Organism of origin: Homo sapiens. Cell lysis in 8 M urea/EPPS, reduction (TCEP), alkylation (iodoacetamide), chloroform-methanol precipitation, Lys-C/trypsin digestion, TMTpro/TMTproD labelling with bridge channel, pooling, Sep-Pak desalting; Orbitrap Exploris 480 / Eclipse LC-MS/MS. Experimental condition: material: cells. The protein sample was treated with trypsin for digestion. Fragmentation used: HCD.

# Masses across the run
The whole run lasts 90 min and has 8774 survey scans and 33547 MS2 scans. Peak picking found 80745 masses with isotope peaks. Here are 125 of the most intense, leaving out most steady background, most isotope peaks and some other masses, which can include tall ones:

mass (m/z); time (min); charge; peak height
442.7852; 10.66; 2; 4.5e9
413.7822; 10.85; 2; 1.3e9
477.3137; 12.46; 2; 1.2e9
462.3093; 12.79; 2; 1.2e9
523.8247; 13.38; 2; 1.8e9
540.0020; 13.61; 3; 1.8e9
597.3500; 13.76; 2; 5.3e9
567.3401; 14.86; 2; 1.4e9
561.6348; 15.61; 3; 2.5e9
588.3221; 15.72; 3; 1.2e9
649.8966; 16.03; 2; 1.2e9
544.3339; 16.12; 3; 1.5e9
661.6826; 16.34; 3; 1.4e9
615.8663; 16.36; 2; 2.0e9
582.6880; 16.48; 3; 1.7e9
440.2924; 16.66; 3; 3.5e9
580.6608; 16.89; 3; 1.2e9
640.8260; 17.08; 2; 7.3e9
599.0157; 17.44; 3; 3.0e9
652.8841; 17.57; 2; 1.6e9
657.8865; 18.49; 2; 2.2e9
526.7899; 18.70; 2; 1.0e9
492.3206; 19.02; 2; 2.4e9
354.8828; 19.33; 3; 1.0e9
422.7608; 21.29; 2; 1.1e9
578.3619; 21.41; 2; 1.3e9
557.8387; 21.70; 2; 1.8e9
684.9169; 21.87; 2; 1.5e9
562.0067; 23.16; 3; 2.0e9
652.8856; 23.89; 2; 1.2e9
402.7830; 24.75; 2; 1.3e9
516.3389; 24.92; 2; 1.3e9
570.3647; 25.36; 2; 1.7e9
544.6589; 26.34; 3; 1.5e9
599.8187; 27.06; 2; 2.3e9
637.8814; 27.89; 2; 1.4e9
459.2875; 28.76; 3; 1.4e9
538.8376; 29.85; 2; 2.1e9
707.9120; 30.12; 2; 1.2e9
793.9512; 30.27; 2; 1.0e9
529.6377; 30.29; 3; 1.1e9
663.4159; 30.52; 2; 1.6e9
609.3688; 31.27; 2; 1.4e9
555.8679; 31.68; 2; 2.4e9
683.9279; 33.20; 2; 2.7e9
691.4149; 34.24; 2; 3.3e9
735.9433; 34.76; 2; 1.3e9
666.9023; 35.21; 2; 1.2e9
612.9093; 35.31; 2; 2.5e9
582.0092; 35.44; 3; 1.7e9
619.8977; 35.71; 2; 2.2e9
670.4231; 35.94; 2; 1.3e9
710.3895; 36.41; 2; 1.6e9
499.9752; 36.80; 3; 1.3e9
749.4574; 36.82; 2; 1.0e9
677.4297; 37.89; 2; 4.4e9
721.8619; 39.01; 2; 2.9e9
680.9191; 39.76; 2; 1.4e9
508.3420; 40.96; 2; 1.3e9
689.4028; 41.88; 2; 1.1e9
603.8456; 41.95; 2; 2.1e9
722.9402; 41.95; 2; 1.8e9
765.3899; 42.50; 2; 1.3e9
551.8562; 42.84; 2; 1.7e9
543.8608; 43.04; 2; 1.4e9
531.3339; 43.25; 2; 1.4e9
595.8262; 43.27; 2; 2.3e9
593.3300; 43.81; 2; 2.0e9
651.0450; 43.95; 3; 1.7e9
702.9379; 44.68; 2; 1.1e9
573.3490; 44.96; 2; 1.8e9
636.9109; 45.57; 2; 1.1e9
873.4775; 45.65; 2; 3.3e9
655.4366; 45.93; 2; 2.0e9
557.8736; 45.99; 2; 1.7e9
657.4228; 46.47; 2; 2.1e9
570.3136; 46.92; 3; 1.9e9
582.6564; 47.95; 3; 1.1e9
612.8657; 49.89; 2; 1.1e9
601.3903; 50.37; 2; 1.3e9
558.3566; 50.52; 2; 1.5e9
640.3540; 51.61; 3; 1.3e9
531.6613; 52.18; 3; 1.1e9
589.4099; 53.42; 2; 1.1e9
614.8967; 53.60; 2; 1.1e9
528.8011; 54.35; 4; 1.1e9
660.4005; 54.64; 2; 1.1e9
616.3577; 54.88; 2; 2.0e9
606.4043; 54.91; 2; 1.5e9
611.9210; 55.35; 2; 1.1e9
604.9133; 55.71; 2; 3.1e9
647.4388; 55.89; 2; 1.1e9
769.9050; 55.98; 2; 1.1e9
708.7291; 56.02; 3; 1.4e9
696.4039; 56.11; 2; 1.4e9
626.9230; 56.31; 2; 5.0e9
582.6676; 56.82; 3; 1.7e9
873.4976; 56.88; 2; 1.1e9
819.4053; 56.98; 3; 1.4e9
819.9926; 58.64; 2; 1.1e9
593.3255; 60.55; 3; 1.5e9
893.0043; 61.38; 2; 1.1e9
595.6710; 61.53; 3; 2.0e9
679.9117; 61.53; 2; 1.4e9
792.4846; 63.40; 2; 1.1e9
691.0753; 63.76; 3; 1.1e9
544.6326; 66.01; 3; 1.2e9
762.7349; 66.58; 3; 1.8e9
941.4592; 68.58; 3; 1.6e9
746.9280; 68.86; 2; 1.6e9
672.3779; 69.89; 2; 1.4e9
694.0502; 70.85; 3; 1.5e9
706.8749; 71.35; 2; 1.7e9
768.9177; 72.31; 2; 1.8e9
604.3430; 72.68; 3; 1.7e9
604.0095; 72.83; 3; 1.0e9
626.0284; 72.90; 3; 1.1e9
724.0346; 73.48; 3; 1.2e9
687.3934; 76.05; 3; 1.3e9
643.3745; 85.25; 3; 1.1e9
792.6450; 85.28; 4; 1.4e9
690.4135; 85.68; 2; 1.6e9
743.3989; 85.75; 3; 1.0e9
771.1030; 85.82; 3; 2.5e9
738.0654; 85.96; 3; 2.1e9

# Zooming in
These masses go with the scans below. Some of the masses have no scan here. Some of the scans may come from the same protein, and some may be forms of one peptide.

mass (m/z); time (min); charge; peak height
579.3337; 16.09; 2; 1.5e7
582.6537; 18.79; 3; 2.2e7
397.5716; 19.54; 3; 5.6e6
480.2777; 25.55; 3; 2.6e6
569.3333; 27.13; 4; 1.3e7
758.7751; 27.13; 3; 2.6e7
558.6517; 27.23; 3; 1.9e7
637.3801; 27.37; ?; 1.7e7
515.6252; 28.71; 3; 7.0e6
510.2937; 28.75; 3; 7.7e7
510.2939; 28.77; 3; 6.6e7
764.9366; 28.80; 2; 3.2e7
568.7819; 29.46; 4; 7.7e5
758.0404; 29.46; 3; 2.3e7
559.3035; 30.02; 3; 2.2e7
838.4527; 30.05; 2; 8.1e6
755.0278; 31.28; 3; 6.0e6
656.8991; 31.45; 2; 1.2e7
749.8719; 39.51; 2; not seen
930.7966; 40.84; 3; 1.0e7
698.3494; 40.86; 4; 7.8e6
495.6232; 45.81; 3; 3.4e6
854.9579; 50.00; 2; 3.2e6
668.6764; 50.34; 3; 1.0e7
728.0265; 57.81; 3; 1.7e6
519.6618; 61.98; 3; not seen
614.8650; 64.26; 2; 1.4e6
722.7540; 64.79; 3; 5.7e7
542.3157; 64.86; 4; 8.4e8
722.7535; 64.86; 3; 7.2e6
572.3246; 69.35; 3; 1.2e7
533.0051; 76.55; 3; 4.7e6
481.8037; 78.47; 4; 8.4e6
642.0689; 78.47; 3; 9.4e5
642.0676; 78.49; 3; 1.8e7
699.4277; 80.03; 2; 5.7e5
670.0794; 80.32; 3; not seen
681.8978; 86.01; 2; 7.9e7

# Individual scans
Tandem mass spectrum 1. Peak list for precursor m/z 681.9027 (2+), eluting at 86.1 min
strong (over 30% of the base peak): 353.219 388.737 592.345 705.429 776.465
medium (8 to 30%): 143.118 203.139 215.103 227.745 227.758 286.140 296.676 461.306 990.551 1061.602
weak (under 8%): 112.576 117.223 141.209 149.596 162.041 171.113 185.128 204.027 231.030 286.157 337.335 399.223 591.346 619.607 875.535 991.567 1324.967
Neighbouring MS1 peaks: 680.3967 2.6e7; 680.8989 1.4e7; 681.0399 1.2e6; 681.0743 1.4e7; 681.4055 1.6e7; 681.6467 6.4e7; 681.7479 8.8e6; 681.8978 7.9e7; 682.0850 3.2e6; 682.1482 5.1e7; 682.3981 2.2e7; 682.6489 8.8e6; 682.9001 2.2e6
Fragment annotation: {"203.14": "y2", "461.31": "b2", "592.35": "b3", "705.43": "b4", "776.47": "b5", "875.54": "b6", "1061.60": "b8", "185.13": "y2-18", "143.12": "AV-28 internal", "171.11": "AV internal", "215.10": "VD internal", "286.14": "AVD internal", "399.22": "LAVD internal"}
First choice: [TMTpro]-GVMLAVDAVIA
Match probability: 99%
From: 60 kDa heat shock protein, mitochondrial (HSPD1, P10809)

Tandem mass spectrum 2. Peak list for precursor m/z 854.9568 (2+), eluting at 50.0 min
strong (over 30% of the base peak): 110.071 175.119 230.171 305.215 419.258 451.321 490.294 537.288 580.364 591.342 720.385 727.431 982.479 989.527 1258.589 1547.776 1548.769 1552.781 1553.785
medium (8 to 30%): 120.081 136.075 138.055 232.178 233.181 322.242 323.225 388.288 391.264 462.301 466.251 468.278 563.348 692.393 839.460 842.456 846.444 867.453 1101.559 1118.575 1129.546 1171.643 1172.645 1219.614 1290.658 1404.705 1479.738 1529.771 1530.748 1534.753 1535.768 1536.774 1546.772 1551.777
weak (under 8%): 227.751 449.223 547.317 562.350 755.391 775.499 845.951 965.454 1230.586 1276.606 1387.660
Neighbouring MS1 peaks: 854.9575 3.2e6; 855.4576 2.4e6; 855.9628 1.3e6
Fragment annotation: {"451.32": "y1", "580.36": "y2", "727.43": "y3", "842.46": "y4", "989.53": "y5", "1118.58": "y6", "1219.61": "y7", "1290.66": "y8", "419.26": "b1", "490.29": "b2", "591.34": "b3", "720.39": "b4", "867.45": "b5", "982.48": "b6", "1129.55": "b7", "1258.59": "b8", "562.35": "y2-18", "965.45": "b6-17", "391.26": "a1", "462.30": "a2", "563.35": "a3", "692.39": "a4", "839.46": "a5", "1101.56": "a7", "845.95": "precursor-18(2+)", "846.44": "precursor-17(2+)", "120.08": "imm. F", "305.22": "tag ion"}
First choice: [TMTpro]-NATEFDFEK[TMTpro]
Match probability: 99%
From: MORC family CW-type zinc finger protein 3 (MORC3, Q14149)

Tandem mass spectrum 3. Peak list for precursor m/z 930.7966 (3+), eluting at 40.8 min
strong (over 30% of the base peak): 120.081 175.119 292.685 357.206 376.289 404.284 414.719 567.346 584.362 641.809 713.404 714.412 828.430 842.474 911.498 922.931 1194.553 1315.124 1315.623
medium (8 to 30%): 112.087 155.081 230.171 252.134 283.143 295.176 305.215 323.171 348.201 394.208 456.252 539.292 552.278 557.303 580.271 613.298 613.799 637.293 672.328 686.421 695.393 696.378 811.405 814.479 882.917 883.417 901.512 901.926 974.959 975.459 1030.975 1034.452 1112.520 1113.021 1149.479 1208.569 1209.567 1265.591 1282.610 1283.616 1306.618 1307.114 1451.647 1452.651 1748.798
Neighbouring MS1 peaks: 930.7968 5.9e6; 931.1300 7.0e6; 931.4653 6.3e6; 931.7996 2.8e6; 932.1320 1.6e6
Fragment annotation: {"175.12": "y1", "584.36": "y5", "292.69": "y5(2+)", "713.40": "y6", "357.21": "y6(2+)", "828.43": "y7", "414.72": "y7(2+)", "613.30": "y12(2+)", "1282.61": "y13", "641.81": "y13(2+)", "882.92": "y19(2+)", "974.96": "y21(2+)", "1112.52": "y23(2+)", "404.28": "b1", "567.35": "b2", "714.41": "b3", "842.47": "b4", "695.39": "y6-18", "696.38": "y6-17", "348.20": "y6-18(2+)", "811.41": "y7-17", "1208.57": "y12-17", "1265.59": "y13-17", "1451.65": "y15-17", "922.93": "y20-17(2+)", "911.50": "b5-18", "376.29": "a1", "686.42": "a3", "814.48": "a4", "155.08": "PG internal", "252.13": "PPG internal", "323.17": "PPGA internal", "394.21": "PPGAA internal", "112.09": "imm. R-17", "120.08": "imm. F", "305.22": "tag ion", "613.80": "y12(2+) isotope", "883.42": "y19(2+) isotope", "975.46": "y21(2+) isotope", "1113.02": "y23(2+) isotope", "1209.57": "y12-17 isotope", "1283.62": "y13 isotope", "1452.65": "y15-17 isotope"}
First choice: [TMTpro]-VYFQSPPGAAGEGPGGADDEGPVRR
Match probability: 90%
From: Protein phosphatase 1 regulatory subunit 14B (PPP1R14B, Q96C90)

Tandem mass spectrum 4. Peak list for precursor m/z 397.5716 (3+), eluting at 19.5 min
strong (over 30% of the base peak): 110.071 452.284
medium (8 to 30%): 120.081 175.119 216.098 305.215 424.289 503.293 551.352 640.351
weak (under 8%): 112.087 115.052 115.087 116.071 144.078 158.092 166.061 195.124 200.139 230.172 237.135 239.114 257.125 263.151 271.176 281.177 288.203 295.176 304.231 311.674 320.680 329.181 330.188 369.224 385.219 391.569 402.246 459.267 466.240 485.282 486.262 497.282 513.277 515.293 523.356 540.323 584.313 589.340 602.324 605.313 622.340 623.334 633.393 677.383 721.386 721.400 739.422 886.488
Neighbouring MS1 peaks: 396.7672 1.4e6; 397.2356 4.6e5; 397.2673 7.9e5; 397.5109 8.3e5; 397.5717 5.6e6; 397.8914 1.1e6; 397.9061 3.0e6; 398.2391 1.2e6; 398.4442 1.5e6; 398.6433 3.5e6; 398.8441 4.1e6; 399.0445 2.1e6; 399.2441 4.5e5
Fragment annotation: {"175.12": "y1", "288.20": "y2", "402.25": "y3", "503.29": "y4", "640.35": "y5", "320.68": "y5(2+)", "739.42": "y6", "452.28": "b1", "551.35": "b2", "158.09": "y1-17", "271.18": "y2-17", "385.22": "y3-17", "485.28": "y4-18", "486.26": "y4-17", "622.34": "y5-18", "311.67": "y5-18(2+)", "424.29": "a1", "523.36": "a2", "391.57": "precursor-18(3+)", "216.10": "TN internal", "237.14": "VH internal", "239.11": "HT internal", "329.18": "TNL internal", "466.24": "HTNL internal", "110.07": "imm. H", "112.09": "imm. R-17", "120.08": "imm. F", "305.22": "tag ion"}
First choice: [TMTpro]-FVHTNLR
Match probability: 99%
From: Large ribosomal subunit protein uL4 (RPL4, P36578)

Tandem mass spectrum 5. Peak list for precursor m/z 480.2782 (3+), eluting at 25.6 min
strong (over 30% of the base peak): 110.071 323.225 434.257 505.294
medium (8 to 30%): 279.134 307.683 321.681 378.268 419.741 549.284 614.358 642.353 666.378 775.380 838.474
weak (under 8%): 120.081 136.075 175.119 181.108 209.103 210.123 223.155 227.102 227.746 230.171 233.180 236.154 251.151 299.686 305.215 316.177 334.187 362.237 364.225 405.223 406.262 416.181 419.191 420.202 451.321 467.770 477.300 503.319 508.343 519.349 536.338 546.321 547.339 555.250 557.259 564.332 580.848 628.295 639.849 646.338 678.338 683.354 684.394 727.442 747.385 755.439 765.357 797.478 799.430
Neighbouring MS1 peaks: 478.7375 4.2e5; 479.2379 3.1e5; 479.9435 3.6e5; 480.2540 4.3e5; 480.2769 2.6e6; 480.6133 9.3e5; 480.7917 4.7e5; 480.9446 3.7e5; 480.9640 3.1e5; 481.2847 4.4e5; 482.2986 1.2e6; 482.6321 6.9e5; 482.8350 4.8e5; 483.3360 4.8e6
Fragment annotation: none made
First choice: none found

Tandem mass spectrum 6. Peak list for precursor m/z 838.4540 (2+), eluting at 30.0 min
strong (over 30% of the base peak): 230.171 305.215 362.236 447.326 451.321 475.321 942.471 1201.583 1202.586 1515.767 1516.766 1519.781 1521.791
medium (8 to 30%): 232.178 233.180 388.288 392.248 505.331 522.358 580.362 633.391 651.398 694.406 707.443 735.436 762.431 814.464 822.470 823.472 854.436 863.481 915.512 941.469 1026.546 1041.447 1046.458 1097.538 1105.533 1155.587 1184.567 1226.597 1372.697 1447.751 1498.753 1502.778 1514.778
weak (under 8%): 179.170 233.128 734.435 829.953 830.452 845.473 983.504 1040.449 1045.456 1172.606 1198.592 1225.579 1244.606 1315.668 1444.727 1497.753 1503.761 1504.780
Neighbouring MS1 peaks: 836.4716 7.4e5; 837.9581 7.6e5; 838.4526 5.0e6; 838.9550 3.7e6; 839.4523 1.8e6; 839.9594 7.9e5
Fragment annotation: {"451.32": "y1", "580.36": "y2", "694.41": "y3", "854.44": "y4", "941.47": "y5", "1201.58": "y7", "362.24": "b1", "475.32": "b2", "735.44": "b4", "822.47": "b5", "1225.58": "b8", "1184.57": "y7-17", "447.33": "a2", "707.44": "a4", "305.22": "tag ion"}
First choice: [TMTpro]-GLPYSC[Carbamidomethyl]NEK[TMTpro]
Match probability: 99%
From: G-rich sequence factor 1 (GRSF1, Q12849)

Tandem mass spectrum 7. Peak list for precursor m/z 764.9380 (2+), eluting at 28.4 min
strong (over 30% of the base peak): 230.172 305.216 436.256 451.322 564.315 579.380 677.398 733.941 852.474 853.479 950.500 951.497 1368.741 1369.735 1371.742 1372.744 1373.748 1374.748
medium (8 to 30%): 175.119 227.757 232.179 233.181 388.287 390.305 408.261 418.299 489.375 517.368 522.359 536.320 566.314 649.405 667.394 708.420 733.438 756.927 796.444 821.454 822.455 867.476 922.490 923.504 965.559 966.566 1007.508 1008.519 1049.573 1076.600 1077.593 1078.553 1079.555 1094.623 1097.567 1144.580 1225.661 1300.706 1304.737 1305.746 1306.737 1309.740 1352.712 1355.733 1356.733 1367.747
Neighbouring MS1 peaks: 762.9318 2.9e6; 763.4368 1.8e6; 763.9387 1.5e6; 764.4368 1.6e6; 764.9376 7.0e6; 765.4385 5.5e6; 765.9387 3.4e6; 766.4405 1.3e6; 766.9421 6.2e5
Fragment annotation: {"451.32": "y1", "522.36": "y2", "579.38": "y3", "708.42": "y4", "852.47": "y6", "965.56": "y7", "436.26": "b1", "564.32": "b2", "677.40": "b3", "821.45": "b5", "950.50": "b6", "1007.51": "b7", "1078.55": "b8", "1076.60": "y8-17", "408.26": "a1", "536.32": "a2", "649.41": "a3", "305.22": "tag ion"}
First choice: [TMTpro]-MQLSGEGAK[TMTpro]
Match probability: 99%
From: Mitochondrial 2-oxoglutarate/malate carrier protein (SLC25A11, Q02978)

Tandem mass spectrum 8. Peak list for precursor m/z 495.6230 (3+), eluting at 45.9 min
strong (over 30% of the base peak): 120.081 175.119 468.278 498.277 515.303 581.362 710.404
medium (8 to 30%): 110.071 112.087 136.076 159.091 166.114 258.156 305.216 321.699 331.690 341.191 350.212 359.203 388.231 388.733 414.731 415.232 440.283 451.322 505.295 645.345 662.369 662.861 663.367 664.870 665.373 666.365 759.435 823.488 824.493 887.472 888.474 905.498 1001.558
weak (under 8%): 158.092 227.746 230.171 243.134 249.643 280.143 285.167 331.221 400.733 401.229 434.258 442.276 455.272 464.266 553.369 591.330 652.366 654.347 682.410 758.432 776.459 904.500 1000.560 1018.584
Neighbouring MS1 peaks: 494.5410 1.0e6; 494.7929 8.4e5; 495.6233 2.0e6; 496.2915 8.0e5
Fragment annotation: {"175.12": "y1", "331.22": "y2", "166.11": "y2(2+)", "515.30": "y4", "258.16": "y4(2+)", "662.37": "y5", "331.69": "y5(2+)", "388.23": "y6(2+)", "904.50": "y7", "468.28": "b1", "581.36": "b2", "710.40": "b3", "823.49": "b4", "158.09": "y1-17", "401.23": "y3-17", "498.28": "y4-17", "249.64": "y4-17(2+)", "645.35": "y5-17", "758.43": "y6-17", "887.47": "y7-17", "1000.56": "y8-17", "440.28": "a1", "553.37": "a2", "682.41": "a3", "243.13": "IE internal", "341.19": "PSR internal", "112.09": "imm. R-17", "120.08": "imm. F", "136.08": "imm. Y", "305.22": "tag ion", "824.49": "b4 isotope"}
First choice: [TMTpro]-YIEIFPSRR
Match probability: 99%
From: G-rich sequence factor 1 (GRSF1, Q12849)

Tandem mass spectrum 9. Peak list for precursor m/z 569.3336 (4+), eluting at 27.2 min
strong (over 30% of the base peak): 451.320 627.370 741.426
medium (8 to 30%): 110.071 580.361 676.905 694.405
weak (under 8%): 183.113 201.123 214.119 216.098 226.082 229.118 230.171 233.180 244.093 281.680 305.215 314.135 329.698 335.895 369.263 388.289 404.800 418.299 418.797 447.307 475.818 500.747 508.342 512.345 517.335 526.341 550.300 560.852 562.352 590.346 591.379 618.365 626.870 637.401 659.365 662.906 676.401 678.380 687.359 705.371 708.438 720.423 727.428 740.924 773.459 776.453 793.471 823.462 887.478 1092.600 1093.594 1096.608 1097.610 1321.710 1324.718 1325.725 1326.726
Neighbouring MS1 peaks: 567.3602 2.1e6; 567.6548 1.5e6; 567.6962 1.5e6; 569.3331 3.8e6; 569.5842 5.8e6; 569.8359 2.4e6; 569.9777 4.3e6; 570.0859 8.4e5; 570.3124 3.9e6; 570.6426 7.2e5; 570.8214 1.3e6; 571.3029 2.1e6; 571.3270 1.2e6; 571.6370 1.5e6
Fragment annotation: {"451.32": "y1", "580.36": "y2", "694.41": "y3", "793.47": "y4", "369.26": "b1(2+)", "418.80": "b2(2+)", "447.31": "b3(2+)", "475.82": "b4(2+)", "526.34": "b5(2+)", "627.37": "b7(2+)", "676.91": "b8(2+)", "741.43": "b9(2+)", "562.35": "y2-18", "281.68": "y2-18(2+)", "676.40": "y3-18", "776.45": "y4-17", "517.34": "b5-18(2+)", "560.85": "b6-18(2+)", "618.37": "b7-18(2+)", "201.12": "VE-28 internal", "214.12": "VN internal", "216.10": "GGT internal", "226.08": "NE-18 internal", "229.12": "VE internal", "244.09": "NE internal", "305.22": "tag ion"}
First choice: [TMTpro]-K[TMTpro]VGGTSDVEVNEK[TMTpro]
Match probability: 99%
From: 60 kDa heat shock protein, mitochondrial (HSPD1, P10809)

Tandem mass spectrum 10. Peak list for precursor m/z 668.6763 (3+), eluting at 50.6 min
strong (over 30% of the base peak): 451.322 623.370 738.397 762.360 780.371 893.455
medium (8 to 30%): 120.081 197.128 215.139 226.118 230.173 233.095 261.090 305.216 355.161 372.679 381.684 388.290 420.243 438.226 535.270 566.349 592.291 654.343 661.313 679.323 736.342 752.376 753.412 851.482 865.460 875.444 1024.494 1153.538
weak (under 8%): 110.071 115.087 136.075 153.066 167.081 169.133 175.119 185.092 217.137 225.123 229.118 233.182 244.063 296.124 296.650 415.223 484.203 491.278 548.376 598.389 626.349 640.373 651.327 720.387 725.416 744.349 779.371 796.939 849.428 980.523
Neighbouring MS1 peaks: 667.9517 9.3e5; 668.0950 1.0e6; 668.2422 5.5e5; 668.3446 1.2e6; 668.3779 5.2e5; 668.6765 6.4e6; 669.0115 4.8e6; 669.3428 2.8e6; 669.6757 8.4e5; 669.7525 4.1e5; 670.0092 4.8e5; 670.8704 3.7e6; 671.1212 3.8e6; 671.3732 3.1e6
Fragment annotation: {"451.32": "y1", "566.35": "y2", "623.37": "y3", "738.40": "y4", "851.48": "y5", "980.52": "y6", "420.24": "b1", "535.27": "b2", "592.29": "b3", "679.32": "b4", "780.37": "b5", "893.46": "b6", "1024.49": "b7", "1153.54": "b8", "720.39": "y4-18", "654.34": "y9-18(2+)", "661.31": "b4-18", "762.36": "b5-18", "875.44": "b6-18", "651.33": "a4", "752.38": "a5", "865.46": "a6", "197.13": "TL-18 internal", "215.14": "TL internal", "229.12": "ID internal", "233.10": "ME-28 internal", "261.09": "ME internal", "305.22": "tag ion"}
First choice: [TMTpro]-DDGSTLMEIDGDK[TMTpro]
Match probability: 99%
From: Actin-like protein 6A (ACTL6A, O96019)

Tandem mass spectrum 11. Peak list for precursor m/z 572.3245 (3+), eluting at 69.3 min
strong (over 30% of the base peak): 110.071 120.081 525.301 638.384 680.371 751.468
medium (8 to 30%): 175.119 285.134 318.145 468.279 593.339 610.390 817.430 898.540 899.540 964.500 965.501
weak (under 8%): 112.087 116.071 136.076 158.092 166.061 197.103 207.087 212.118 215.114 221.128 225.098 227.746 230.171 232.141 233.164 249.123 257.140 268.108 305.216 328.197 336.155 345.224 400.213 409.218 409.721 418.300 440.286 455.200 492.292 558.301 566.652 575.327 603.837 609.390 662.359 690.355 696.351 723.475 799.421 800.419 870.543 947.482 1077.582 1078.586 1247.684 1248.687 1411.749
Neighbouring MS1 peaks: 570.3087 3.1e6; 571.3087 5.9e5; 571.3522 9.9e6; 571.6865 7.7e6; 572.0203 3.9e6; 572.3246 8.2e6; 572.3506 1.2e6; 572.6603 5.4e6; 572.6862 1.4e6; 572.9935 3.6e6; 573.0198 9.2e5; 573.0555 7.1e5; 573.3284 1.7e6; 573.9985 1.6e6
Fragment annotation: {"175.12": "y1", "232.14": "y2", "345.22": "y3", "492.29": "y4", "593.34": "y5", "680.37": "y6", "817.43": "y7", "409.22": "y7(2+)", "964.50": "y8", "1077.58": "y9", "1247.68": "y11", "468.28": "b1", "525.30": "b2", "638.38": "b3", "751.47": "b4", "898.54": "b5", "158.09": "y1-17", "215.11": "y2-17", "328.20": "y3-17", "575.33": "y5-18", "662.36": "y6-18", "799.42": "y7-18", "400.21": "y7-18(2+)", "947.48": "y8-17", "440.29": "a1", "610.39": "a3", "723.48": "a4", "870.54": "a5", "566.65": "precursor-17(3+)", "197.10": "HS-28 internal", "207.09": "HS-18 internal", "221.13": "TF-28 internal", "225.10": "HS internal", "249.12": "TF internal", "257.14": "FH-28 internal", "285.13": "FH internal", "318.15": "STF-18 internal", "336.16": "STF internal", "110.07": "imm. H", "112.09": "imm. R-17", "120.08": "imm. F", "136.08": "imm. Y", "305.22": "tag ion", "409.72": "y7(2+) isotope", "899.54": "b5 isotope"}
First choice: [TMTpro]-YGLIFHSTFIGR
Match probability: 99%
From: Nucleolar protein 56 (NOP56, O00567)

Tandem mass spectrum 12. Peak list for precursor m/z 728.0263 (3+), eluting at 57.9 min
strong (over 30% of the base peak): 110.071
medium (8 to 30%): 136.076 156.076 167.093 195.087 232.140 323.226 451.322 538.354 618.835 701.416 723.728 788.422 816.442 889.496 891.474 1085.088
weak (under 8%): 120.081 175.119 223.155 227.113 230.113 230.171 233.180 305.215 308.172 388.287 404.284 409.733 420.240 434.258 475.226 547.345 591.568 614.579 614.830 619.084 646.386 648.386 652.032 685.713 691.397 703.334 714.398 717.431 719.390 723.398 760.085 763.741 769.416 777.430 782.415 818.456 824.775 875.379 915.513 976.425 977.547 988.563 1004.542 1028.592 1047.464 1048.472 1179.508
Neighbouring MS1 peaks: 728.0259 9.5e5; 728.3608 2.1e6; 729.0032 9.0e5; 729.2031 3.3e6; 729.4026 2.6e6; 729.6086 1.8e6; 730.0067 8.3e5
Fragment annotation: {"175.12": "y1", "232.14": "y2", "475.23": "y4", "703.33": "y6", "875.38": "y8", "976.43": "y9", "1047.46": "y10", "434.26": "b1", "547.35": "b2", "648.39": "b3", "777.43": "b4", "891.47": "b5", "1004.54": "b6", "305.22": "tag ion", "1048.47": "y10 isotope"}
First choice: [TMTpro]-EITENLMATGDLDQDGR
Match probability: 99%
From: Plastin-2 (LCP1, P13796)

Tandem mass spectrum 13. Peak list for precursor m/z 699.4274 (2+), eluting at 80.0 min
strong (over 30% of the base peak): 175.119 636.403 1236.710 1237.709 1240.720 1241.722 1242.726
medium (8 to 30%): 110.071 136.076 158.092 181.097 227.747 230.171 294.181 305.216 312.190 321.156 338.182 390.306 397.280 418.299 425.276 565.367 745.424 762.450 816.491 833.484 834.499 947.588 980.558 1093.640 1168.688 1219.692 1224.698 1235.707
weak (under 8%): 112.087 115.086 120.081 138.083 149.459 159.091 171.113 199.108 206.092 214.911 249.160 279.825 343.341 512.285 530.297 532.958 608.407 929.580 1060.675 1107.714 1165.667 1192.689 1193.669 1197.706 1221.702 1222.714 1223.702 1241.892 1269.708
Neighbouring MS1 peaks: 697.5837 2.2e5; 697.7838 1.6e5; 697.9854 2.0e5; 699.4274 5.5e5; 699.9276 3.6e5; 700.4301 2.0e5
Fragment annotation: {"175.12": "y1", "338.18": "y2", "762.45": "y6", "833.48": "y7", "980.56": "y8", "418.30": "b1", "565.37": "b2", "636.40": "b3", "834.50": "b5", "947.59": "b6", "1060.68": "b7", "158.09": "y1-17", "321.16": "y2-17", "745.42": "y6-17", "816.49": "b5-18", "929.58": "b6-18", "390.31": "a1", "608.41": "a3", "294.18": "PTL-18 internal", "312.19": "PTL internal", "425.28": "PTLI internal", "112.09": "imm. R-17", "120.08": "imm. F", "136.08": "imm. Y", "305.22": "tag ion"}
First choice: [TMTpro]-LFAPTLIYR
Match probability: 99%
From: Sterol O-acyltransferase 1 (SOAT1, P35610)

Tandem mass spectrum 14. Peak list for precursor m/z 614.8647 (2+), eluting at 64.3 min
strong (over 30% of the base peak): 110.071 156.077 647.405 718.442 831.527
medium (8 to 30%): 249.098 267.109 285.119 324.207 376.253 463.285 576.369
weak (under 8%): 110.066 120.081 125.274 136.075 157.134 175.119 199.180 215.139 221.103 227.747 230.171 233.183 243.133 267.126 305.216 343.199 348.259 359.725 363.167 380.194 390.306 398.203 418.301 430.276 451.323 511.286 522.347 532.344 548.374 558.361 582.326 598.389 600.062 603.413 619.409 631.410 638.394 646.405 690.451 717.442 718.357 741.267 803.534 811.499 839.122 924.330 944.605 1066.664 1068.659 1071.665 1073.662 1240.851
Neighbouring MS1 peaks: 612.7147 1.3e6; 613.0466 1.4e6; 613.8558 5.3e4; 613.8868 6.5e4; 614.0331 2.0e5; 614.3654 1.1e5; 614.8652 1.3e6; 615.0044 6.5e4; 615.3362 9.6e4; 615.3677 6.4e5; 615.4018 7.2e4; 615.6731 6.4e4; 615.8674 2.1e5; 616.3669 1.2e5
Fragment annotation: {"156.08": "y1", "285.12": "y2", "398.20": "y3", "511.29": "y4", "582.33": "y5", "376.25": "b1", "463.29": "b2", "576.37": "b3", "647.41": "b4", "718.44": "b5", "831.53": "b6", "944.61": "b7", "1073.66": "b8", "267.11": "y2-18", "380.19": "y3-18", "558.36": "b3-18", "348.26": "a1", "548.37": "a3", "619.41": "a4", "690.45": "a5", "803.53": "a6", "215.14": "LE-28 internal", "243.13": "LE internal", "343.20": "SLAA internal", "110.07": "imm. H", "305.22": "tag ion"}
First choice: [TMTpro]-ASLAAILEH
Match probability: 99%
From: MORC family CW-type zinc finger protein 3 (MORC3, Q14149)

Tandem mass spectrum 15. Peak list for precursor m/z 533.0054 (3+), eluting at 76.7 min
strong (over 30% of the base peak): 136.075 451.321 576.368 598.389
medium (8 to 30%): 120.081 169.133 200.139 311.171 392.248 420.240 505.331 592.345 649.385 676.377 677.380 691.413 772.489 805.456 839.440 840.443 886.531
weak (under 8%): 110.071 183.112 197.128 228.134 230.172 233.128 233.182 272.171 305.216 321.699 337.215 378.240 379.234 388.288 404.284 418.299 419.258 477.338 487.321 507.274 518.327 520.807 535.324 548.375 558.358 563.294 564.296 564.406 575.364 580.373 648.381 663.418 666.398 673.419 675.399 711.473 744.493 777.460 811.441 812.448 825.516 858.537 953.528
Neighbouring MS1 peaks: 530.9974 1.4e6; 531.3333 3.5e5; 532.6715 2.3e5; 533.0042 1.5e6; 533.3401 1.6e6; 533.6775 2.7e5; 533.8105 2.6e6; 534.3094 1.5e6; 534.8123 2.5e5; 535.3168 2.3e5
Fragment annotation: {"451.32": "y1", "598.39": "y2", "711.47": "y3", "825.52": "y4", "392.25": "b1", "505.33": "b2", "576.37": "b3", "673.42": "b4", "772.49": "b5", "886.53": "b6", "487.32": "b2-18", "558.36": "b3-18", "477.34": "a2", "548.38": "a3", "744.49": "a5", "858.54": "a6", "169.13": "PV-28 internal", "197.13": "PV internal", "200.14": "NI-28 internal", "228.13": "NI internal", "311.17": "PVN internal", "120.08": "imm. F", "305.22": "tag ion"}
First choice: [TMTpro]-SLAPVNIFK[TMTpro]
Match probability: 99%
From: T-complex protein 1 subunit beta (CCT2, P78371)

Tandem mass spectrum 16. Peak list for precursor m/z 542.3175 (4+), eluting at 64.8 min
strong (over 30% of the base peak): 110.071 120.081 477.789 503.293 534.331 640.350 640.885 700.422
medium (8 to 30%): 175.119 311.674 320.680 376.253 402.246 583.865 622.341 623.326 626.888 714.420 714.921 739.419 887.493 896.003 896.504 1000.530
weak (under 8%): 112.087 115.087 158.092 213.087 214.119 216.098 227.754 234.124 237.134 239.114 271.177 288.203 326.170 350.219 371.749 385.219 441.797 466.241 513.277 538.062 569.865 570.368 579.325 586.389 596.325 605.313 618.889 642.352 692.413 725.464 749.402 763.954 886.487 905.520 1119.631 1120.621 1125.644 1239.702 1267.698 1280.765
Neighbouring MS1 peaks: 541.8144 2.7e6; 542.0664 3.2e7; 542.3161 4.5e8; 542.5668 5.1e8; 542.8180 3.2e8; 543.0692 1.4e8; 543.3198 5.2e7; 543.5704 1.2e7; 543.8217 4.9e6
Against scan 4, this peptide measures about 975.55 Da heavier. Recurring here: that scan's y1, y2, y3, y4, y5, y5(2+) and y6.
Fragment annotation: {"175.12": "y1", "288.20": "y2", "402.25": "y3", "503.29": "y4", "640.35": "y5", "320.68": "y5(2+)", "739.42": "y6", "886.49": "y7", "1000.53": "y8", "896.00": "y15(2+)", "376.25": "b1", "586.39": "b3", "371.75": "b4(2+)", "477.79": "b6(2+)", "534.33": "b7(2+)", "583.87": "b8(2+)", "1280.77": "b9", "640.89": "b9(2+)", "714.42": "b10(2+)", "763.95": "b11(2+)", "158.09": "y1-17", "271.18": "y2-17", "385.22": "y3-17", "622.34": "y5-18", "623.33": "y5-17", "311.67": "y5-18(2+)", "887.49": "y15-17(2+)", "725.46": "b4-17", "538.06": "precursor-17(4+)", "213.09": "PD internal", "214.12": "VN internal", "216.10": "TN internal", "237.13": "VH internal", "239.11": "HT internal", "326.17": "PDI internal", "466.24": "HTNL internal", "579.33": "PIRPD internal", "692.41": "PIRPDI internal", "110.07": "imm. H", "112.09": "imm. R-17", "120.08": "imm. F", "714.92": "b10(2+) isotope", "896.50": "y15(2+) isotope"}
First choice: [TMTpro]-APIRPDIVNFVHTNLR
Match probability: 99%
From: Large ribosomal subunit protein uL4 (RPL4, P36578)

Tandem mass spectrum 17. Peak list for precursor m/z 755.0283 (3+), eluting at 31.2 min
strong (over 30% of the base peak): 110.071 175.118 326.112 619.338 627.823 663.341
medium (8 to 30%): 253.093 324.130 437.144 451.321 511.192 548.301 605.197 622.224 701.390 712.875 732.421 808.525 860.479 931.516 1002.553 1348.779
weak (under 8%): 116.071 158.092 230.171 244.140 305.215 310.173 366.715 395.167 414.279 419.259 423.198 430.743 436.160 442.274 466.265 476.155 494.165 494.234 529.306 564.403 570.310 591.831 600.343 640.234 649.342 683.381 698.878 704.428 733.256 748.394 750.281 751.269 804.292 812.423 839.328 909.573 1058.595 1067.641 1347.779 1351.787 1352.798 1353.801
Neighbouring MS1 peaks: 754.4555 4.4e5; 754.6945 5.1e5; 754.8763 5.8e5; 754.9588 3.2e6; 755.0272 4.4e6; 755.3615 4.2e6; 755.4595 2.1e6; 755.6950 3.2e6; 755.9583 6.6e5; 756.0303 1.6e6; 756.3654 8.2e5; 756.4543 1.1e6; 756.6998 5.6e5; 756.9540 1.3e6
Fragment annotation: {"175.12": "y1", "326.11": "y2", "511.19": "y4", "640.23": "y5", "839.33": "y7", "419.26": "b1", "548.30": "b2", "619.34": "b3", "732.42": "b4", "860.48": "b5", "931.52": "b6", "1002.55": "b7", "570.31": "b8(2+)", "627.82": "b9(2+)", "663.34": "b10(2+)", "712.88": "b11(2+)", "748.39": "b12(2+)", "812.42": "b13(2+)", "158.09": "y1-17", "436.16": "y3-18", "437.14": "y3-17", "494.17": "y4-17", "622.22": "y5-18", "750.28": "y6-18", "751.27": "y6-17", "704.43": "a4", "253.09": "HD internal", "324.13": "AHD internal", "395.17": "AAHD internal", "423.20": "HDAV internal", "110.07": "imm. H", "305.22": "tag ion"}
First choice: [TMTpro]-NEAIQAAHDAVAQEGQC[Trioxidation]R
Match probability: 90%
From: Ubiquitin carboxyl-terminal hydrolase isozyme L1 (UCHL1, P09936)

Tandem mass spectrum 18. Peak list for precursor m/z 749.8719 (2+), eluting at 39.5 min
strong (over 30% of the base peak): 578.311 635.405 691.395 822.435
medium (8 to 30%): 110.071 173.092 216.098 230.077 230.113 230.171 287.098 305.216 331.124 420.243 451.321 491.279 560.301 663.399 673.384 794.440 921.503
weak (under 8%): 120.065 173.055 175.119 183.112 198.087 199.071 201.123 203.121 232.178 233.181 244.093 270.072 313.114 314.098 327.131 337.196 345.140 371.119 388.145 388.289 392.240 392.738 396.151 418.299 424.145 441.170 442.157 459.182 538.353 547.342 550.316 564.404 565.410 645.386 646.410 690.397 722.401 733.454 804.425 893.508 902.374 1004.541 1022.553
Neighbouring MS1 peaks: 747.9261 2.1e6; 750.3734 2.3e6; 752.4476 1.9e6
Fragment annotation: {"120.07": "y1", "420.24": "b1", "491.28": "b2", "578.31": "b3", "691.40": "b4", "822.44": "b5", "921.50": "b6", "1022.55": "b7", "173.09": "y2-18", "230.11": "y3-18", "345.14": "y4-18", "459.18": "y5-18", "560.30": "b3-18", "673.38": "b4-18", "804.43": "b5-18", "1004.54": "b7-18", "550.32": "a3", "663.40": "a4", "794.44": "a5", "893.51": "a6", "173.06": "DG internal", "183.11": "SL-18 internal", "198.09": "TN-18 internal", "201.12": "SL internal", "216.10": "TN internal", "230.08": "ND internal", "244.09": "DGA internal", "287.10": "NDG internal", "313.11": "TND-18 internal", "331.12": "TND internal", "388.15": "TNDG internal", "305.22": "tag ion"}
First choice: [TMTpro]-DASLMVTNDGAT
Match probability: 99%
From: T-complex protein 1 subunit beta (CCT2, P78371)

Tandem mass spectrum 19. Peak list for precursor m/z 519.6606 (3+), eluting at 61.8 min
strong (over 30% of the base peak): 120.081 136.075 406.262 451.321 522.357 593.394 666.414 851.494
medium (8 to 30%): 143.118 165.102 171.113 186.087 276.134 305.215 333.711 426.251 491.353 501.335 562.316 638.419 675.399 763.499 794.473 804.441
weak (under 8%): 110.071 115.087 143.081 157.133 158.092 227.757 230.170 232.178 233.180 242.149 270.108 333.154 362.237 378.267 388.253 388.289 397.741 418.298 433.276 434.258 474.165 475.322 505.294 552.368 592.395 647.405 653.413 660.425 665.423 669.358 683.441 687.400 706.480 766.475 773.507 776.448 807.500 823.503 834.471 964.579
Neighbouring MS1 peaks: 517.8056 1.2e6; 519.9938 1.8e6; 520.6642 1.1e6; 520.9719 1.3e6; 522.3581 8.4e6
Fragment annotation: {"451.32": "y1", "522.36": "y2", "593.39": "y3", "706.48": "y4", "763.50": "y5", "406.26": "b1", "666.41": "b3", "794.47": "b4", "851.49": "b5", "964.58": "b6", "501.34": "b2-18", "834.47": "b5-17", "378.27": "a1", "491.35": "a2", "638.42": "a3", "766.48": "a4", "823.50": "a5", "115.09": "AA-28 internal", "143.08": "AA internal", "143.12": "GI-28 internal", "158.09": "QG-28 internal", "171.11": "GI internal", "186.09": "QG internal", "242.15": "GIA internal", "276.13": "FQ internal", "333.15": "FQG internal", "120.08": "imm. F", "305.22": "tag ion"}
First choice: [TMTpro]-TIFQGIAAK[TMTpro]
Match probability: 99%
From: 6-phosphogluconate dehydrogenase, decarboxylating (PGD, P52209)

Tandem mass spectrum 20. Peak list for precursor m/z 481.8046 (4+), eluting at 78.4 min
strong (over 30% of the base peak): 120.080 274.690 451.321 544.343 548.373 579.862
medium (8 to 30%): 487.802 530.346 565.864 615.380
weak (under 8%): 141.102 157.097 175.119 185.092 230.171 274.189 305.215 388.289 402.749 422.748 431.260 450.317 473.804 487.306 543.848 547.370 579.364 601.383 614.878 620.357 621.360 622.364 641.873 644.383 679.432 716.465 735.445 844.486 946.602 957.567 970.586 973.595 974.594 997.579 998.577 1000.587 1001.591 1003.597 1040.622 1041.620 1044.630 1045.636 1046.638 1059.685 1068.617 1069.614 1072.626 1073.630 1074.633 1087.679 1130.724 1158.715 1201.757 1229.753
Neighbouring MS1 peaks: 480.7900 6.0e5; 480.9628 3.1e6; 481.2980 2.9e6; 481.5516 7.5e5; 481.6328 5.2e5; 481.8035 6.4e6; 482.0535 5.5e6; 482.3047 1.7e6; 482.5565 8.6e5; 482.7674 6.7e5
Fragment annotation: {"451.32": "y1", "548.37": "y2", "274.69": "y2(2+)", "402.75": "b4(2+)", "431.26": "b5(2+)", "974.59": "b6", "487.80": "b6(2+)", "1087.68": "b7", "544.34": "b7(2+)", "1158.72": "b8", "579.86": "b8(2+)", "1229.75": "b9", "615.38": "b9(2+)", "844.49": "b5-17", "422.75": "b5-17(2+)", "957.57": "b6-17", "946.60": "a6", "1059.69": "a7", "1130.72": "a8", "1201.76": "a9", "120.08": "imm. F", "305.22": "tag ion"}
First choice: [TMTpro]-TRIEGLLAAFPK[TMTpro]
Match probability: 99%
From: Coatomer subunit delta (ARCN1, P48444)

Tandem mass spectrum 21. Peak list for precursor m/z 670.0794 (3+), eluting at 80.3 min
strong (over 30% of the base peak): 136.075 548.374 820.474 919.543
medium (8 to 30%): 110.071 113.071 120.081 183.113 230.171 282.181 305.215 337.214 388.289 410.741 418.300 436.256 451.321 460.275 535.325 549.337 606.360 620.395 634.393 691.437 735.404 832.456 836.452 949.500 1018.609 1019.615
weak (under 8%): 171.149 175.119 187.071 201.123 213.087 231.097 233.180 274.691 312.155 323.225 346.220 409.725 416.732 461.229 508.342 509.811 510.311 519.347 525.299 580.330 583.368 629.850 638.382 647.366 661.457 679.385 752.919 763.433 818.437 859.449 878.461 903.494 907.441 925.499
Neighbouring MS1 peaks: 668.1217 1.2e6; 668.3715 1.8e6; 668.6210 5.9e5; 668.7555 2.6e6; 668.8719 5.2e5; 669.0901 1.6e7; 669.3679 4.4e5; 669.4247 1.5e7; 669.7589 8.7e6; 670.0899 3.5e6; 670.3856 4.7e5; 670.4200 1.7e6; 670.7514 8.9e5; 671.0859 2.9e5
Fragment annotation: {"451.32": "y1", "548.37": "y2", "274.69": "y2(2+)", "661.46": "y3", "418.30": "b1", "519.35": "b2", "620.40": "b3", "691.44": "b4", "820.47": "b5", "919.54": "b6", "1018.61": "b7", "305.22": "tag ion", "1019.62": "b7 isotope"}
First choice: [TMTpro]-LTTAEVVVTEIPK[TMTpro]
Match probability: 99%
From: 60 kDa heat shock protein, mitochondrial (HSPD1, P10809)

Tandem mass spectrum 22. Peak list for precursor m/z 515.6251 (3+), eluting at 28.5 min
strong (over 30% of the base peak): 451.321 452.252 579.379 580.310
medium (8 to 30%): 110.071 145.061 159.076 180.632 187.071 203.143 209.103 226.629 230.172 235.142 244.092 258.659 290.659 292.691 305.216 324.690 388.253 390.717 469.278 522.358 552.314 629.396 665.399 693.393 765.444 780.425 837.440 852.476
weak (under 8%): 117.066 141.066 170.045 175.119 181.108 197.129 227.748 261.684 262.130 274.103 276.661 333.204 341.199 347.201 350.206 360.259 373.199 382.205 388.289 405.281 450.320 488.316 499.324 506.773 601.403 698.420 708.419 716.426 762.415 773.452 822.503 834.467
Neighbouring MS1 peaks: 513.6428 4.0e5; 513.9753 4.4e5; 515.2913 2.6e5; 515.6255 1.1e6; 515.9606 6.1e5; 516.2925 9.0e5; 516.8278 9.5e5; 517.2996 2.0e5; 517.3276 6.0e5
Relative to scan 7, this peptide measures about 15.99 Da heavier. The peaks in common include that scan's y1, y2, y3, y4 and y6. Moved by the same mass: scan 7's b1 to 452.25, b2 to 580.31, b3 to 693.39, b5 to 837.44.
Fragment annotation: {"451.32": "y1", "522.36": "y2", "261.68": "y2(2+)", "579.38": "y3", "708.42": "y4", "765.44": "y5", "852.48": "y6", "452.25": "b1", "580.31": "b2", "693.39": "b3", "780.43": "b4", "837.44": "b5", "834.47": "y6-18", "629.40": "b3-64", "716.43": "b4-64", "762.42": "b4-18", "773.45": "b5-64", "552.31": "a2", "665.40": "a3", "117.07": "SG-28 internal", "145.06": "SG internal", "159.08": "GE-28 internal", "187.07": "GE internal", "244.09": "GEG internal", "274.10": "SGE internal", "305.22": "tag ion"}
First choice: [TMTpro]-M[Oxidation]QLSGEGAK[TMTpro]
Match probability: 99%
From: Mitochondrial 2-oxoglutarate/malate carrier protein (SLC25A11, Q02978)

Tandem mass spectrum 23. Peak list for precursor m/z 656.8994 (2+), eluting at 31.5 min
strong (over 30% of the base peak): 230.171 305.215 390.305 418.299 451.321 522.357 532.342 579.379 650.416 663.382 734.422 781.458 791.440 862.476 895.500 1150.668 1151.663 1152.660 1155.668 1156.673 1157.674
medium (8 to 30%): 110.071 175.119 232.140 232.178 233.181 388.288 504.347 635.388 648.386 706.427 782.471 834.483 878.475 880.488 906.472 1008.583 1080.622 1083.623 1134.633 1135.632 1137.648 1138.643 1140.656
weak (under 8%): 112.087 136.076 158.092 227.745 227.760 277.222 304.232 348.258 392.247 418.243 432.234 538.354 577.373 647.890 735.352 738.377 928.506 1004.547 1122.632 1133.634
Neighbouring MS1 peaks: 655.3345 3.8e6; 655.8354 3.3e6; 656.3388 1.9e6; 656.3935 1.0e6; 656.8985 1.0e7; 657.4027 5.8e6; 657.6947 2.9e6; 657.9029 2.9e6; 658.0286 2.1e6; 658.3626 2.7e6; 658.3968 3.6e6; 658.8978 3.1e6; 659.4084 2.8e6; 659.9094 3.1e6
Fragment annotation: {"451.32": "y1", "522.36": "y2", "579.38": "y3", "650.42": "y4", "781.46": "y5", "895.50": "y6", "418.30": "b1", "532.34": "b2", "663.38": "b3", "734.42": "b4", "791.44": "b5", "862.48": "b6", "878.48": "y6-17", "390.31": "a1", "504.35": "a2", "635.39": "a3", "706.43": "a4", "834.48": "a6", "647.89": "precursor-18(2+)", "648.39": "precursor-17(2+)", "305.22": "tag ion"}
First choice: [TMTpro]-INMAGAK[TMTpro]
Match probability: 80%
Other possibilities: [TMTpro]-LNMAGAK[TMTpro] (20%)
Leucine and isoleucine cannot be told apart here.
From: G2/mitotic-specific cyclin-B1 (CCNB1, P14635) (or a close relative)

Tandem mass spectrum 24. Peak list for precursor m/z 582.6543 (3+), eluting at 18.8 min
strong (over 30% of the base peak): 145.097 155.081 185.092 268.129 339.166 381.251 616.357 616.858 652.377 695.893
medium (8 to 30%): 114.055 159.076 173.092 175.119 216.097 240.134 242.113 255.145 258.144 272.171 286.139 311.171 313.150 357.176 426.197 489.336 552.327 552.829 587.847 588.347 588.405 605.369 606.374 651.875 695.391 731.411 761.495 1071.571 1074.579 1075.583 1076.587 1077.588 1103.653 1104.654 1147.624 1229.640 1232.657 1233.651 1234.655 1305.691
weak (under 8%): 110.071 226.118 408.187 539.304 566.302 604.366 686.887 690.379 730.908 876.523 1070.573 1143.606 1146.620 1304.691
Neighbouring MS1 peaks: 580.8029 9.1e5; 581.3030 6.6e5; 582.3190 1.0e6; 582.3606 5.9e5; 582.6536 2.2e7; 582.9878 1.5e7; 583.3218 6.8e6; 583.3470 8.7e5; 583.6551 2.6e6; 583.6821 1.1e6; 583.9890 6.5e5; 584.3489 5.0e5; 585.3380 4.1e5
Fragment annotation: {"175.12": "y1", "272.17": "y2", "761.50": "y4", "381.25": "y4(2+)", "876.52": "y5", "1103.65": "y8", "552.33": "y8(2+)", "587.85": "y9(2+)", "616.36": "y10(2+)", "651.88": "y11(2+)", "695.39": "y12(2+)", "730.91": "y13(2+)", "114.06": "b1", "185.09": "b2", "286.14": "b3", "357.18": "b4", "255.15": "y2-17", "268.13": "b3-18", "339.17": "b4-18", "426.20": "b5-18", "258.14": "a3", "145.10": "AT-28 internal", "155.08": "AT-18 internal", "159.08": "AS internal", "173.09": "AT internal", "216.10": "SAG internal", "1104.65": "y8 isotope"}
First choice: [Acetyl]-AATASAGAGGIDGK[TMTpro]PR
Match probability: 99%
From: Mitochondrial 2-oxoglutarate/malate carrier protein (SLC25A11, Q02978)

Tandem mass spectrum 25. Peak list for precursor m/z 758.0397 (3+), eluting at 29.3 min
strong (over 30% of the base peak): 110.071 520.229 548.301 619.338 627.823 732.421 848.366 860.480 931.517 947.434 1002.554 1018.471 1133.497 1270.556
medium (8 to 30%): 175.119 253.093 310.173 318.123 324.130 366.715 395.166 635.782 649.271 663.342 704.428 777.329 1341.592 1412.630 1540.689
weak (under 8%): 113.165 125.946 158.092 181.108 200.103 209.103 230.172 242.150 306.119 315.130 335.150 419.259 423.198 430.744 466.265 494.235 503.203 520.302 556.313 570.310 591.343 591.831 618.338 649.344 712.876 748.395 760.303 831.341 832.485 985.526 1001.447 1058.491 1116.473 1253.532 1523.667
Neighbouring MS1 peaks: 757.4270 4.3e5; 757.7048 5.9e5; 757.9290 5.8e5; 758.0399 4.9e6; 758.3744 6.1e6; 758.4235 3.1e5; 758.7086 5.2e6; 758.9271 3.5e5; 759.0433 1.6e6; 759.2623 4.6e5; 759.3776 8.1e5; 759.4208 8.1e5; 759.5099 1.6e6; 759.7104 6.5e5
Compared with scan 17, the neutral mass is about 9.03 Da heavier. Recurring here: that scan's b6, b7, b8(2+), b9(2+), b10(2+), b11(2+), b12(2+) and y1. Shifted by that mass: that scan's y2 to 335.15, y4 to 520.23, y5 to 649.27, y7 to 848.37.
Fragment annotation: {"175.12": "y1", "335.15": "y2", "520.23": "y4", "649.27": "y5", "777.33": "y6", "848.37": "y7", "947.43": "y8", "1018.47": "y9", "1133.50": "y10", "1270.56": "y11", "635.78": "y11(2+)", "1341.59": "y12", "1412.63": "y13", "1540.69": "y14", "419.26": "b1", "548.30": "b2", "619.34": "b3", "732.42": "b4", "860.48": "b5", "931.52": "b6", "1002.55": "b7", "570.31": "b8(2+)", "627.82": "b9(2+)", "663.34": "b10(2+)", "712.88": "b11(2+)", "748.40": "b12(2+)", "158.09": "y1-17", "318.12": "y2-17", "503.20": "y4-17", "760.30": "y6-17", "831.34": "y7-17", "1001.45": "y9-17", "1116.47": "y10-17", "1253.53": "y11-17", "1523.67": "y14-17", "985.53": "b7-17", "520.30": "a2", "591.34": "a3", "704.43": "a4", "832.49": "a5", "181.11": "AH-28 internal", "200.10": "QA internal", "209.10": "AH internal", "242.15": "IQ internal", "253.09": "HD internal", "315.13": "QEG internal", "324.13": "AHD internal", "395.17": "AAHD internal", "423.20": "HDAV internal", "110.07": "imm. H"}
First choice: [TMTpro]-NEAIQAAHDAVAQEGQC[Carbamidomethyl]R
Match probability: 99%
From: Ubiquitin carboxyl-terminal hydrolase isozyme L1 (UCHL1, P09936)

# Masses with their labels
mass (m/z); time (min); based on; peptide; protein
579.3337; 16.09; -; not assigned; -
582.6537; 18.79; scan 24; [Acetyl]-AATASAGAGGIDGK[TMTpro]PR; SLC25A11
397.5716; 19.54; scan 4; [TMTpro]-FVHTNLR; RPL4
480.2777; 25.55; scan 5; not assigned; -
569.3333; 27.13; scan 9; [TMTpro]-K[TMTpro]VGGTSDVEVNEK[TMTpro]; HSPD1
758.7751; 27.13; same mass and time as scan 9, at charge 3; [TMTpro]-K[TMTpro]VGGTSDVEVNEK[TMTpro]; HSPD1
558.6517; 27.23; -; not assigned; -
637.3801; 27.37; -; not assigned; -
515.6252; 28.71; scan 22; [TMTpro]-M[Oxidation]QLSGEGAK[TMTpro]; SLC25A11
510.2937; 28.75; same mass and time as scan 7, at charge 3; [TMTpro]-MQLSGEGAK[TMTpro]; SLC25A11
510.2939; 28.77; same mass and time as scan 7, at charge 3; [TMTpro]-MQLSGEGAK[TMTpro]; SLC25A11
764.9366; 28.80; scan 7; [TMTpro]-MQLSGEGAK[TMTpro]; SLC25A11
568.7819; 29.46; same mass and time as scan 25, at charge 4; [TMTpro]-NEAIQAAHDAVAQEGQC[Carbamidomethyl]R; UCHL1
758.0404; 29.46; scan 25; [TMTpro]-NEAIQAAHDAVAQEGQC[Carbamidomethyl]R; UCHL1
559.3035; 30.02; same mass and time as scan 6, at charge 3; [TMTpro]-GLPYSC[Carbamidomethyl]NEK[TMTpro]; GRSF1
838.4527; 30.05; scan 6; [TMTpro]-GLPYSC[Carbamidomethyl]NEK[TMTpro]; GRSF1
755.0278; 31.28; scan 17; [TMTpro]-NEAIQAAHDAVAQEGQC[Trioxidation]R; UCHL1
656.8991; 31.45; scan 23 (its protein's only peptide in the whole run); [TMTpro]-INMAGAK[TMTpro] (I or L uncertain); CCNB1 (or a close relative) (rests on one peptide)
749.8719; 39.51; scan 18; [TMTpro]-DASLMVTNDGAT; CCT2
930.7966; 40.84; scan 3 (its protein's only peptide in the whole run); [TMTpro]-VYFQSPPGAAGEGPGGADDEGPVRR; PPP1R14B (rests on one peptide)
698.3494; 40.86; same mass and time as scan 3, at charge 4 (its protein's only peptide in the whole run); [TMTpro]-VYFQSPPGAAGEGPGGADDEGPVRR; PPP1R14B (rests on one peptide)
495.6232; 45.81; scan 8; [TMTpro]-YIEIFPSRR; GRSF1
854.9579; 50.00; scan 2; [TMTpro]-NATEFDFEK[TMTpro]; MORC3
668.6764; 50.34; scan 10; [TMTpro]-DDGSTLMEIDGDK[TMTpro]; ACTL6A
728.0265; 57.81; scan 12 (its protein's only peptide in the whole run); [TMTpro]-EITENLMATGDLDQDGR; LCP1 (rests on one peptide)
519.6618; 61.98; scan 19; [TMTpro]-TIFQGIAAK[TMTpro]; PGD
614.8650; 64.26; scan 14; [TMTpro]-ASLAAILEH; MORC3
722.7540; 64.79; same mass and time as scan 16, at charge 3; [TMTpro]-APIRPDIVNFVHTNLR; RPL4
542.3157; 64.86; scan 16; [TMTpro]-APIRPDIVNFVHTNLR; RPL4
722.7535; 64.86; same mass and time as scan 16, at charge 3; [TMTpro]-APIRPDIVNFVHTNLR; RPL4
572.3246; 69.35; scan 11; [TMTpro]-YGLIFHSTFIGR; NOP56
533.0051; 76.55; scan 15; [TMTpro]-SLAPVNIFK[TMTpro]; CCT2
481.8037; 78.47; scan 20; [TMTpro]-TRIEGLLAAFPK[TMTpro]; ARCN1
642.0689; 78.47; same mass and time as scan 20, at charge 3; [TMTpro]-TRIEGLLAAFPK[TMTpro]; ARCN1
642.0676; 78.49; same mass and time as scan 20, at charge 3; [TMTpro]-TRIEGLLAAFPK[TMTpro]; ARCN1
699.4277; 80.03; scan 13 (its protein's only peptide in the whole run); [TMTpro]-LFAPTLIYR; SOAT1 (rests on one peptide)
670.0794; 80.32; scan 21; [TMTpro]-LTTAEVVVTEIPK[TMTpro]; HSPD1
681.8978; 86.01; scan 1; [TMTpro]-GVMLAVDAVIA; HSPD1

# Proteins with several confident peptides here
- Scans 1, 9 and 21: 3 peptides of 60 kDa heat shock protein, mitochondrial (HSPD1, P10809). These scans cover residues 143-153, 405-417 and 539-551 of its 573 residues.
- Scans 2 and 14: 2 peptides of MORC family CW-type zinc finger protein 3 (MORC3, Q14149). These scans cover residues 164-172 and 206-214 of its 939 residues.
- Scans 4 and 16: 2 peptides of Large ribosomal subunit protein uL4 (RPL4, P36578). These scans cover residues 30-45 of its 427 residues.
- Scans 6 and 8: 2 peptides of G-rich sequence factor 1 (GRSF1, Q12849). These scans cover residues 256-264 and 318-326 of its 480 residues.
- Scans 7, 22 and 24: 2 peptides of Mitochondrial 2-oxoglutarate/malate carrier protein (SLC25A11, Q02978). These scans cover residues 2-17 and 49-57 of its 314 residues.
- Scans 15 and 18: 2 peptides of T-complex protein 1 subunit beta (CCT2, P78371). These scans cover residues 5-13 and 58-69 of its 535 residues.